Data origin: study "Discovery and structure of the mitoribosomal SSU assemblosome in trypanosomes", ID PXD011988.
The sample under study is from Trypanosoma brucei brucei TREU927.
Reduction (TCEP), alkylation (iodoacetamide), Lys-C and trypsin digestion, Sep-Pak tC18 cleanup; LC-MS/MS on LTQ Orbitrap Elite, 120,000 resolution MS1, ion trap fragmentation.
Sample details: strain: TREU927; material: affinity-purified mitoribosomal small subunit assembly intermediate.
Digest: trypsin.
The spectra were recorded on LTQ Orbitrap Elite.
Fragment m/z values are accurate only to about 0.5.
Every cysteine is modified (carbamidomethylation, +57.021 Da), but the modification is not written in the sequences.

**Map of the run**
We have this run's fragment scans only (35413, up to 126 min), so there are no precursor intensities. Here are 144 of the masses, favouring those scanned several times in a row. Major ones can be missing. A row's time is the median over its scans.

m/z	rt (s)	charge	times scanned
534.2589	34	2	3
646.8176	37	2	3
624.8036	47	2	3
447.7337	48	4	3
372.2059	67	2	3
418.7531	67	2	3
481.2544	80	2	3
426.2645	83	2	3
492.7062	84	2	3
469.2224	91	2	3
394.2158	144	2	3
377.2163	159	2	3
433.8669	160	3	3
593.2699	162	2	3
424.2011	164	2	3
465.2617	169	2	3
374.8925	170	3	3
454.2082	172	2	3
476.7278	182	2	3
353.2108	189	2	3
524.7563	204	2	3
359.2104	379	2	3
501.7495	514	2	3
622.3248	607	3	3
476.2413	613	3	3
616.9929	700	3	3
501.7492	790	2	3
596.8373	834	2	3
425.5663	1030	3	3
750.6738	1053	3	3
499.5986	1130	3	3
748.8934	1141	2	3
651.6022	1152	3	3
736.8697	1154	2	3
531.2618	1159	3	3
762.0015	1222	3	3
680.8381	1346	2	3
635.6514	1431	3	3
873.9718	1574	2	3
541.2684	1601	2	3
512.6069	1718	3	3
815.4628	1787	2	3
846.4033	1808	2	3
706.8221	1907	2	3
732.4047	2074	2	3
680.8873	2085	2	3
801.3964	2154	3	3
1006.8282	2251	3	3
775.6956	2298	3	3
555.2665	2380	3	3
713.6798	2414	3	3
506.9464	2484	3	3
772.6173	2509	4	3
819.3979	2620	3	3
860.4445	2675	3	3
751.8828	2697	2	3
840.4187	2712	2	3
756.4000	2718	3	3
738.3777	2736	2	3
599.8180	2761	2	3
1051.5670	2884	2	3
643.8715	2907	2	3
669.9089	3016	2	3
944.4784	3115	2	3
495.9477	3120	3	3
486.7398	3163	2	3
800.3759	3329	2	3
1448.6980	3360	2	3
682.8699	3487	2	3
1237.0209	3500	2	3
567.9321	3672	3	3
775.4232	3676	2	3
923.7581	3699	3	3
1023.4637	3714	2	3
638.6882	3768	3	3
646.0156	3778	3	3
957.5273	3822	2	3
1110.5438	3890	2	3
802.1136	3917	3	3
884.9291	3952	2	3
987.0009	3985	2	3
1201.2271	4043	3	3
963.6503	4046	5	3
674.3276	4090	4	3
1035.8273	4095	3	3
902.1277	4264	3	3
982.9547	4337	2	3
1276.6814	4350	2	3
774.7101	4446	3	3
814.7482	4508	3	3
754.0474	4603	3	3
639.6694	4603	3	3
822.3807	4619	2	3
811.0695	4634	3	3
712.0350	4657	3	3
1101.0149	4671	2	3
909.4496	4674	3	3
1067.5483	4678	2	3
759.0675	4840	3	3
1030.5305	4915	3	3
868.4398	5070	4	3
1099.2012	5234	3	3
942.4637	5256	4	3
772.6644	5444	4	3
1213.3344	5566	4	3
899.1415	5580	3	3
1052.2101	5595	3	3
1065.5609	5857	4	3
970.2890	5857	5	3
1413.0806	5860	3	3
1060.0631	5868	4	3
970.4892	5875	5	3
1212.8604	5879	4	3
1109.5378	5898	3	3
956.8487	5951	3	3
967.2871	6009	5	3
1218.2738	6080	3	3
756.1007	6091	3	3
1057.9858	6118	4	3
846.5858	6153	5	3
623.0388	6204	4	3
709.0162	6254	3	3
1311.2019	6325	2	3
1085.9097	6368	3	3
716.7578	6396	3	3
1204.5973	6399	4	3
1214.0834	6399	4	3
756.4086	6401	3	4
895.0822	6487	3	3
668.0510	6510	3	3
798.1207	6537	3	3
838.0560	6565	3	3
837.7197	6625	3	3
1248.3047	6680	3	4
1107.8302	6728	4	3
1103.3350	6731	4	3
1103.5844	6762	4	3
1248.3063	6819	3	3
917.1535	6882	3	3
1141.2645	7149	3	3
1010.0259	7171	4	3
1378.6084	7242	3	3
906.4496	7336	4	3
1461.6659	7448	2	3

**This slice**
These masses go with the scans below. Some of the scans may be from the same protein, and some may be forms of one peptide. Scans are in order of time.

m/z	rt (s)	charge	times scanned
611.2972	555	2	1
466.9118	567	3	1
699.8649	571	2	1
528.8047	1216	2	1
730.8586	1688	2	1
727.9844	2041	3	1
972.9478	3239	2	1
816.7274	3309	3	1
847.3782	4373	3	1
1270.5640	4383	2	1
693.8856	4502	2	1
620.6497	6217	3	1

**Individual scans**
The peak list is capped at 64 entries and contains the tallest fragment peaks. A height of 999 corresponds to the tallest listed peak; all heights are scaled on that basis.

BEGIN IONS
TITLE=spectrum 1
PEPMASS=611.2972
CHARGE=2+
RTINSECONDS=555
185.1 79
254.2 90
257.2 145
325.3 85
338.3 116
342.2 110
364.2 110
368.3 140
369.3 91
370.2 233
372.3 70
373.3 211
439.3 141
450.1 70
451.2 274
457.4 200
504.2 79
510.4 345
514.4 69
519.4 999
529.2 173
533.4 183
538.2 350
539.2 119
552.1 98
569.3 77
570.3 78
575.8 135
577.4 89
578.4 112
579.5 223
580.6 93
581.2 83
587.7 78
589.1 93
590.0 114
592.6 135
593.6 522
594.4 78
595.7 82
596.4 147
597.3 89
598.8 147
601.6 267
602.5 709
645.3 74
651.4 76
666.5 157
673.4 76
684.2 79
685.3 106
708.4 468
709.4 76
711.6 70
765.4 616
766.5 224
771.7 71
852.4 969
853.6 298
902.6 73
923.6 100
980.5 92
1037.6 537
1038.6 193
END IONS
Sequence: ALGGASGGLSSGCK [99%]
Protein: 2-amino-3-ketobutyrate coenzyme A ligase, mitochondrial (Tb08.11J15.760, Q57YK7)
Ion assignments: 185.1 = b2 | 342.2 = a5 | 364.2 = y3 | 370.2 = b5 | 439.3 = b6-H2O | 451.2 = y4 | 510.4 = y12-H2O++ | 514.4 = b7 | 519.4 = y12++ | 538.2 = y5 | 539.2 = y5 isotope | 575.8 = y13++ | 602.5 = prec-H2O++ | 651.4 = y6 | 708.4 = y7 | 709.4 = y7 isotope | 765.4 = y8 | 766.5 = y8 isotope | 852.4 = y9 | 853.6 = y9 isotope | 980.5 = y11 | 1037.6 = y12 | 1038.6 = y12 isotope

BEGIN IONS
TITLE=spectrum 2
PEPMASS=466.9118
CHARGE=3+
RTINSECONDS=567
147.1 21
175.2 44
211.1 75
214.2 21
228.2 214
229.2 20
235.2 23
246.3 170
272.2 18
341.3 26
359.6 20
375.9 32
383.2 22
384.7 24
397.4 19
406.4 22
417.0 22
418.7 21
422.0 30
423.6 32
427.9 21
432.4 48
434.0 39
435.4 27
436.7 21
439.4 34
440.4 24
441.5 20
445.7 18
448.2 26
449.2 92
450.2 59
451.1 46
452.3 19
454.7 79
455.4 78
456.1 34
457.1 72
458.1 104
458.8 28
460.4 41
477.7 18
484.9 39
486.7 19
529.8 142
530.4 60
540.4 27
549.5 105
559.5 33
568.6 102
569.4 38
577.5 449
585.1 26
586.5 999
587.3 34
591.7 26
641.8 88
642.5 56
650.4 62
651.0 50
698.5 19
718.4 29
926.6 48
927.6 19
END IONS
Sequence: VQLSAAHTTEDVK [99%]
Protein: 2-amino-3-ketobutyrate coenzyme A ligase, mitochondrial (Tb08.11J15.760, Q57YK7)
Ion assignments: 147.1 = y1 | 211.1 = b2-NH3 | 228.2 = b2 | 246.3 = y2 | 341.3 = b3 | 455.4 = b9++ | 529.8 = y10++ | 568.6 = b11-H2O++ | 577.5 = b11++ | 586.5 = y11++ | 650.4 = y12++

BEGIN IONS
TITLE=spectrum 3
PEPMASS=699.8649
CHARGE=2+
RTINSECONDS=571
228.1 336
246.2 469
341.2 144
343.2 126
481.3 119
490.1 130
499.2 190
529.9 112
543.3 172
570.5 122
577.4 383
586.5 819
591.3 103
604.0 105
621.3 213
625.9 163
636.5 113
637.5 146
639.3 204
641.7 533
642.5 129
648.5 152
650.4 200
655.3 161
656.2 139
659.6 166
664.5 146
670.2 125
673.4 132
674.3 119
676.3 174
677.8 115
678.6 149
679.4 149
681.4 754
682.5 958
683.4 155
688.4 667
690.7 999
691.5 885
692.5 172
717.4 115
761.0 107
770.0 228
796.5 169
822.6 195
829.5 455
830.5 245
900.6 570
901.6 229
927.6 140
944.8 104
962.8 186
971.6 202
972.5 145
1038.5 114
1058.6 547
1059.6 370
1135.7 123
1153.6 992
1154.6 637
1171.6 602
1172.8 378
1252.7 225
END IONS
Same neutral mass as scan 2, in a different charge state and at about the same time. Shared peaks include that scan's b2, b3, y2, y10++, y11++ and y12++.
Sequence: VQLSAAHTTEDVK [99%]
Protein: 2-amino-3-ketobutyrate coenzyme A ligase, mitochondrial (Tb08.11J15.760, Q57YK7)
Ion assignments: 228.1 = b2 | 246.2 = y2 | 341.2 = b3 | 343.2 = y3-H2O | 481.3 = b5-H2O | 529.9 = y10++ | 570.5 = b6 | 577.4 = b11++ or y11-H2O++ | 586.5 = y11++ | 591.3 = y5 | 650.4 = y12++ | 679.4 = a7 | 690.7 = prec-H2O++ | 829.5 = y7 | 830.5 = y7 isotope | 900.6 = y8 | 901.6 = y8 isotope | 971.6 = y9 | 972.5 = y9 isotope | 1038.5 = b10 | 1058.6 = y10 | 1059.6 = y10 isotope | 1135.7 = b11-H2O | 1153.6 = b11 | 1154.6 = b11 isotope | 1171.6 = y11 | 1172.8 = y11 isotope | 1252.7 = b12

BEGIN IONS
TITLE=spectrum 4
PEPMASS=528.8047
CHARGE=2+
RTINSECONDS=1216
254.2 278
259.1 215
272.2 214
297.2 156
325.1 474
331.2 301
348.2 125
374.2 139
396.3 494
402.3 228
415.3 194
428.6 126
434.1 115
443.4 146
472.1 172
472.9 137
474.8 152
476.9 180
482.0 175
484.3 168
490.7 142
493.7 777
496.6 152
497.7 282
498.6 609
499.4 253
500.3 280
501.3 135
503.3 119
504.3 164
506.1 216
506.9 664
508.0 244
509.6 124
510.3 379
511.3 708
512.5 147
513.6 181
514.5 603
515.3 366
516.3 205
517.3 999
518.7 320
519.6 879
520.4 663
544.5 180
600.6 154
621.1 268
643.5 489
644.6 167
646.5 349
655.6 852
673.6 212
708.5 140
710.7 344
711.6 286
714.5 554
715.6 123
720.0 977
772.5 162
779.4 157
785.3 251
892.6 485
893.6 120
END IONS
Sequence: EAAAAQLAAIK [99%]
Protein: 2-amino-3-ketobutyrate coenzyme A ligase, mitochondrial (Tb08.11J15.760, Q57YK7)
Ion assignments: 272.2 = b3 | 325.1 = b4-H2O | 331.2 = y3 | 396.3 = b5-H2O | 402.3 = y4 | 515.3 = y5 | 519.6 = prec-H2O++ | 643.5 = y6 | 644.6 = y6 isotope | 714.5 = y7 | 715.6 = y7 isotope | 779.4 = b9-H2O | 892.6 = b10-H2O | 893.6 = b10-H2O isotope

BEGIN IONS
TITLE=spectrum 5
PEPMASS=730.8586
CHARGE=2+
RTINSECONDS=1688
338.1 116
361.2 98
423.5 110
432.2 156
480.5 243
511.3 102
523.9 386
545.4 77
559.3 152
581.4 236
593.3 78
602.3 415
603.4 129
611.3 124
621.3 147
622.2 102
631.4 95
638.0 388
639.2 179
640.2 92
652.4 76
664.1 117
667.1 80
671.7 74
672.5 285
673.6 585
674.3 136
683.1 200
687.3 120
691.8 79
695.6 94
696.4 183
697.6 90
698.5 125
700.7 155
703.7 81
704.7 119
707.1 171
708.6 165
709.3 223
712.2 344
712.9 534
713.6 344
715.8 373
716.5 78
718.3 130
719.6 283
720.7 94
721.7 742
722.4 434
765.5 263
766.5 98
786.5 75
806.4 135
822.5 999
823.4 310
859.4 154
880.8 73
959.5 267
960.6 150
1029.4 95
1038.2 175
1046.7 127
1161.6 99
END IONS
Sequence: DALDSHGYGLASVR [99%]
Protein: 2-amino-3-ketobutyrate coenzyme A ligase, mitochondrial (Tb08.11J15.760, Q57YK7)
Ion assignments: 361.2 = y3 | 432.2 = y4 | 480.5 = y9++ | 523.9 = y10++ | 545.4 = y5 | 581.4 = y11++ | 602.3 = y6 | 603.4 = y6 isotope | 611.3 = a6 | 621.3 = b6-H2O | 638.0 = y12++ | 673.6 = y13++ | 696.4 = b7 | 697.6 = b7 isotope | 721.7 = prec-H2O++ | 765.5 = y7 | 766.5 = y7 isotope | 822.5 = y8 | 823.4 = y8 isotope | 859.4 = b8 | 959.5 = y9 | 960.6 = y9 isotope | 1029.4 = b10 | 1046.7 = y10 | 1161.6 = y11

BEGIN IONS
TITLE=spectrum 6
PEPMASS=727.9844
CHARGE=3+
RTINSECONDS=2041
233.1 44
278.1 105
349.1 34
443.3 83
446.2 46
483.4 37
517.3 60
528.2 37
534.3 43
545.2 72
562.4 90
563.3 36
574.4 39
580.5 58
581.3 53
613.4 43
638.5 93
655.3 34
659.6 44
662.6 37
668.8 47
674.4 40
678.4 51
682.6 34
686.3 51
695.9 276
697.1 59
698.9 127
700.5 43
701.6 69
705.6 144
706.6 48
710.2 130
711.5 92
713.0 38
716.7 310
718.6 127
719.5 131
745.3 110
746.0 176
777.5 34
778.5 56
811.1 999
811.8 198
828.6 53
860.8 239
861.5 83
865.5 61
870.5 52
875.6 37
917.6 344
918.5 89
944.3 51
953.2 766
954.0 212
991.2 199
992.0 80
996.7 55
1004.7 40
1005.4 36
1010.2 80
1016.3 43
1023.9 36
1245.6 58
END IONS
Sequence: YNANVMVDDSHASGFMGPGGR [99%]
Protein: 2-amino-3-ketobutyrate coenzyme A ligase, mitochondrial (Tb08.11J15.760, Q57YK7)
Ion assignments: 278.1 = b2 | 349.1 = b3 | 443.3 = y5 | 446.2 = b4-NH3 | 545.2 = b5-NH3 | 562.4 = b5 | 563.3 = b5 isotope | 574.4 = y6 | 638.5 = y13++ | 659.6 = b12++ | 695.9 = y14++ | 745.3 = y15++ | 778.5 = y8 | 811.1 = y16++ | 860.8 = y17++ | 861.5 = b16-H2O++ | 865.5 = y9 | 870.5 = b16++ | 917.6 = y18++ | 953.2 = y19++ | 1005.4 = b9-NH3 | 1010.2 = y20++

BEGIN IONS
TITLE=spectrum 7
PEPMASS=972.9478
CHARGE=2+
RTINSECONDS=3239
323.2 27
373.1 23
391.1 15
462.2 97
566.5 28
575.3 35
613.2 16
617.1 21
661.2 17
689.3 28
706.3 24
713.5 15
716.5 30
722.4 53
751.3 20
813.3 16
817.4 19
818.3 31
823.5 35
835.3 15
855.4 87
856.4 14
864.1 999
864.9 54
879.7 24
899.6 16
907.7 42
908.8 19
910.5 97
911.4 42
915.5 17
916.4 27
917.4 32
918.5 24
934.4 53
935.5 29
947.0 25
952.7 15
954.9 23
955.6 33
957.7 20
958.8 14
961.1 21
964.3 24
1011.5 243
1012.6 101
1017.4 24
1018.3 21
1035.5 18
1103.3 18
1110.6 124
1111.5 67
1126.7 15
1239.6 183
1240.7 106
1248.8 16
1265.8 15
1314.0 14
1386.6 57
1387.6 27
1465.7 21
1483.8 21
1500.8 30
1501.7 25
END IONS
Sequence: MSPENFEVTSTFIAEDK [99%]
Protein: Uncharacterized protein (Tb06.3A7.700, Q585C7)
Ion assignments: 373.1 = y3-H2O | 391.1 = y3 | 462.2 = y4 | 575.3 = y5 | 689.3 = b6-NH3 | 706.3 = b6 | 722.4 = y6 | 818.3 = b7-NH3 | 823.5 = y7 | 835.3 = b7 | 864.1 = y15++ | 910.5 = y8 | 911.4 = y8 isotope | 916.4 = b8-H2O | 917.4 = b8-NH3 | 918.5 = b8-NH3 isotope | 934.4 = b8 | 935.5 = b8 isotope | 1011.5 = y9 | 1012.6 = y9 isotope | 1017.4 = b9-H2O | 1110.6 = y10 | 1111.5 = y10 isotope | 1239.6 = y11 | 1240.7 = y11 isotope | 1386.6 = y12 | 1387.6 = y12 isotope | 1465.7 = b13-H2O | 1500.8 = y13 | 1501.7 = y13 isotope

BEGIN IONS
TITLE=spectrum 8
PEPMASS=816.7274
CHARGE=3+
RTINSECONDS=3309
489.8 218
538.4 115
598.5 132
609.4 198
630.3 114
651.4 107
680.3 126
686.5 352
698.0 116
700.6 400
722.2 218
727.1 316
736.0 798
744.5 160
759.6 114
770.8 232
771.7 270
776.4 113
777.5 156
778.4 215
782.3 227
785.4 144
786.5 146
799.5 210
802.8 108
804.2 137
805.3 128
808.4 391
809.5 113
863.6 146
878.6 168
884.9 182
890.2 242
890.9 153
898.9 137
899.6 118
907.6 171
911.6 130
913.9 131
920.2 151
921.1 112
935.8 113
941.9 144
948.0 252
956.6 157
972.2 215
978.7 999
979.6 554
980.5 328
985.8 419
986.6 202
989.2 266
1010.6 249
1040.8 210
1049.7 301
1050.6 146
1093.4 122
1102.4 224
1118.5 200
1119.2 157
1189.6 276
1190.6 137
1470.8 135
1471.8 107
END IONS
Sequence: AGFTLSGHEECPIAPVMLYEAR [90%]
Protein: 2-amino-3-ketobutyrate coenzyme A ligase, mitochondrial (Tb08.11J15.760, Q57YK7)
Ion assignments: 538.4 = y4 | 651.4 = y5 | 700.6 = b13++ | 727.1 = b14-H2O++ | 736.0 = b14++ | 782.3 = y6 | 863.6 = y7-H2O | 978.7 = y8 | 979.6 = y8 isotope | 1049.7 = y9 | 1050.6 = y9 isotope | 1093.4 = b20-H2O++ | 1102.4 = b20++ | 1189.6 = b11 | 1190.6 = b11 isotope | 1470.8 = b14 | 1471.8 = b14 isotope

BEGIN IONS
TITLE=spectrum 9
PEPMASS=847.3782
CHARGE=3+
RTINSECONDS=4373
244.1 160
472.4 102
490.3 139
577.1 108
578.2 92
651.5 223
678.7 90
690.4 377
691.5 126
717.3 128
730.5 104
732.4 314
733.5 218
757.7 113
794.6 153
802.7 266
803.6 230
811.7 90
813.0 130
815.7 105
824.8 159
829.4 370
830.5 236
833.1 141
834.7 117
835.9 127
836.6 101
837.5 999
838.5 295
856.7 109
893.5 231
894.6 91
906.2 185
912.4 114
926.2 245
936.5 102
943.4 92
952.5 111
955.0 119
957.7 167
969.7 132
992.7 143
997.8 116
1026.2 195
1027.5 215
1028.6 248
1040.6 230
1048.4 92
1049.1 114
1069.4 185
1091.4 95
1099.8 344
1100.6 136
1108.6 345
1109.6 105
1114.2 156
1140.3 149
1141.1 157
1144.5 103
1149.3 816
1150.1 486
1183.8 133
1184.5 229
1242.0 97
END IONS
Sequence: NAEDTLHFVNCMGDVFSMEVPK [99%]
Protein: Uncharacterized protein (Tb06.3A7.700, Q585C7)
Ion assignments: 244.1 = y2 | 472.4 = y4 | 651.5 = b11++ | 690.4 = y6 | 691.5 = y6 isotope | 837.5 = y7 | 838.5 = y7 isotope | 926.2 = b16++ | 936.5 = y8 | 969.7 = b17++ | 1027.5 = b9 | 1099.8 = b19++ | 1108.6 = y10 | 1109.6 = y10 isotope | 1149.3 = b20++

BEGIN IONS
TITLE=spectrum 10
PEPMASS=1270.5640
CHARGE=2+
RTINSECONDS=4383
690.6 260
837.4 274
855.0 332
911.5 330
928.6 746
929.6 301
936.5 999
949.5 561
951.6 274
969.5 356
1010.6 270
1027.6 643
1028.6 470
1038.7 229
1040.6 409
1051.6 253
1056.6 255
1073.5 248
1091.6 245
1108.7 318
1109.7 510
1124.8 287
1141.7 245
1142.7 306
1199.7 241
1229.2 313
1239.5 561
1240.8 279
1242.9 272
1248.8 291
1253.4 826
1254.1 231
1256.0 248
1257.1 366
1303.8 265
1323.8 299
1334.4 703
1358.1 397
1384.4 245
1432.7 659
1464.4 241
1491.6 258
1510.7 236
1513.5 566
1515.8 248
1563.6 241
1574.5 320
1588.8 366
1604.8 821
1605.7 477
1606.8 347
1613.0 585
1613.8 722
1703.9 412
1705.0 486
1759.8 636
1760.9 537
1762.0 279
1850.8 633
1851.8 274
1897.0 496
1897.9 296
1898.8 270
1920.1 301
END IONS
The same neutral mass as scan 9, in a different charge state and at about the same time. Recurring here: scan 9's b9, b17++, y6, y7, y8 and y10.
Sequence: NAEDTLHFVNCMGDVFSMEVPK [99%]
Protein: Uncharacterized protein (Tb06.3A7.700, Q585C7)
Ion assignments: 690.6 = y6 | 837.4 = y7 | 911.5 = b8-NH3 | 928.6 = b8 | 929.6 = b8 isotope | 936.5 = y8 | 969.5 = b17++ | 1010.6 = b9-NH3 | 1027.6 = b9 | 1028.6 = b9 isotope | 1051.6 = y9 | 1091.6 = y10-NH3 | 1108.7 = y10 | 1124.8 = b10-NH3 | 1141.7 = b10 | 1239.5 = y11 | 1432.7 = b12 | 1513.5 = y13 | 1604.8 = b14 | 1605.7 = b14 isotope | 1613.0 = y14 | 1613.8 = y14 isotope | 1703.9 = b15 | 1705.0 = b15 isotope | 1759.8 = y15 | 1760.9 = y15 isotope | 1850.8 = b16 | 1851.8 = b16 isotope | 1897.0 = y16 | 1897.9 = y16 isotope

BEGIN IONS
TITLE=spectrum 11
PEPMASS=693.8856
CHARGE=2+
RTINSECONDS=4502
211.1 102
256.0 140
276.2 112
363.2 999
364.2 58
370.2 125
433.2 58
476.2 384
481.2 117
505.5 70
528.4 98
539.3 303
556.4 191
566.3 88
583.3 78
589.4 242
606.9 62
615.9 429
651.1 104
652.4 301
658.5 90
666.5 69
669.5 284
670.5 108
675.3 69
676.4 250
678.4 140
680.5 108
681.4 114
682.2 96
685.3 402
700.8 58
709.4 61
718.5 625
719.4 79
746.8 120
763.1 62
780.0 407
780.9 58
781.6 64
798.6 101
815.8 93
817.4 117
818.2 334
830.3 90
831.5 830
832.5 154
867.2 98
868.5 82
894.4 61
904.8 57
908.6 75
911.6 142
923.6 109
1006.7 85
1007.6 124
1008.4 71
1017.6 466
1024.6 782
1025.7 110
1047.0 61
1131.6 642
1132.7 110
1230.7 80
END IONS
Sequence: GVVNWLELLSEK [99%]
Protein: Uncharacterized protein (Tb06.3A7.700, Q585C7)
Ion assignments: 276.2 = y2 | 363.2 = y3 | 364.2 = y3 isotope | 370.2 = b4 | 476.2 = y4 | 528.4 = a5 | 539.3 = b5-NH3 | 556.4 = b5 | 566.3 = y9++ | 589.4 = y5 | 606.9 = y10-H2O++ | 615.9 = y10++ | 652.4 = b6-NH3 | 669.5 = b6 | 670.5 = b6 isotope | 685.3 = prec-H2O++ | 718.5 = y6 | 719.4 = y6 isotope | 831.5 = y7 | 832.5 = y7 isotope | 894.4 = b8-NH3 | 911.6 = b8 | 1006.7 = b9-H2O | 1007.6 = b9-NH3 | 1008.4 = b9-NH3 isotope | 1017.6 = y8 | 1024.6 = b9 | 1025.7 = b9 isotope | 1131.6 = y9 | 1132.7 = y9 isotope | 1230.7 = y10

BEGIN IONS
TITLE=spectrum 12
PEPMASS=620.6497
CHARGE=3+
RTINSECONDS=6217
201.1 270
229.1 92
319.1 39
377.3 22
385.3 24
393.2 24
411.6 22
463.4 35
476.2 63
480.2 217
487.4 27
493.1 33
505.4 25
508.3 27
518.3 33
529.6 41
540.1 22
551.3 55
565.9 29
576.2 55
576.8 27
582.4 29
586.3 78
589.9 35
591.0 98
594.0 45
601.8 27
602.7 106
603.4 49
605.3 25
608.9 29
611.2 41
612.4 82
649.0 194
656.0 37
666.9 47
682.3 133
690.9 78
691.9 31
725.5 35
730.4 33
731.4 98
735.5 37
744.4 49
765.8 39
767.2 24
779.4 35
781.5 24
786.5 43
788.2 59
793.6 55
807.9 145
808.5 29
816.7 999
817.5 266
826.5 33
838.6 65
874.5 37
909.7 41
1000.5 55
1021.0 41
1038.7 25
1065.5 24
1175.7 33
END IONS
Sequence: DLGDYPLLLGVMASFAR and a sodium ion in place of a proton (+21.982 Da), position not fixed by the fragments [90%]
Protein: Uncharacterized protein (Tb06.3A7.700, Q585C7)
Ion assignments: 201.1 = a2 | 229.1 = b2 | 393.2 = y3 | 480.2 = y4 | 551.3 = y5 | 586.3 = b5 | 682.3 = y6 | 690.9 = b13++ | 781.5 = y7 | 816.7 = y15++ | 838.6 = y8

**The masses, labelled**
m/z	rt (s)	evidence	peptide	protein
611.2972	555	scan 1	ALGGASGGLSSGCK	Tb08.11J15.760
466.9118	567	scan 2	VQLSAAHTTEDVK	Tb08.11J15.760
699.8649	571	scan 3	VQLSAAHTTEDVK	Tb08.11J15.760
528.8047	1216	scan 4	EAAAAQLAAIK	Tb08.11J15.760
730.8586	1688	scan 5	DALDSHGYGLASVR	Tb08.11J15.760
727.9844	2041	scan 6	YNANVMVDDSHASGFMGPGGR	Tb08.11J15.760
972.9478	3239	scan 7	MSPENFEVTSTFIAEDK	Tb06.3A7.700
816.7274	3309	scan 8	AGFTLSGHEECPIAPVMLYEAR	Tb08.11J15.760
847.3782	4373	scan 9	NAEDTLHFVNCMGDVFSMEVPK	Tb06.3A7.700
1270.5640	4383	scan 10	NAEDTLHFVNCMGDVFSMEVPK	Tb06.3A7.700
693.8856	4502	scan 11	GVVNWLELLSEK	Tb06.3A7.700
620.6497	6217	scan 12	DLGDYPLLLGVMASFAR and a sodium ion in place of a proton (+21.982 Da), position not fixed by the fragments	Tb06.3A7.700

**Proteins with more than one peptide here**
- Scans 1, 2, 3, 4, 5, 6 and 8: 6 peptides of 2-amino-3-ketobutyrate coenzyme A ligase, mitochondrial (Tb08.11J15.760, Q57YK7). These scans cover residues 15-25, 76-89, 210-230, 252-265, 323-344 and 377-389 of its 404 residues.
- Scans 7, 9, 10, 11 and 12: 4 peptides of Uncharacterized protein (Tb06.3A7.700, Q585C7). These scans cover residues 382-398, 415-431 and 435-468 of its 468 residues.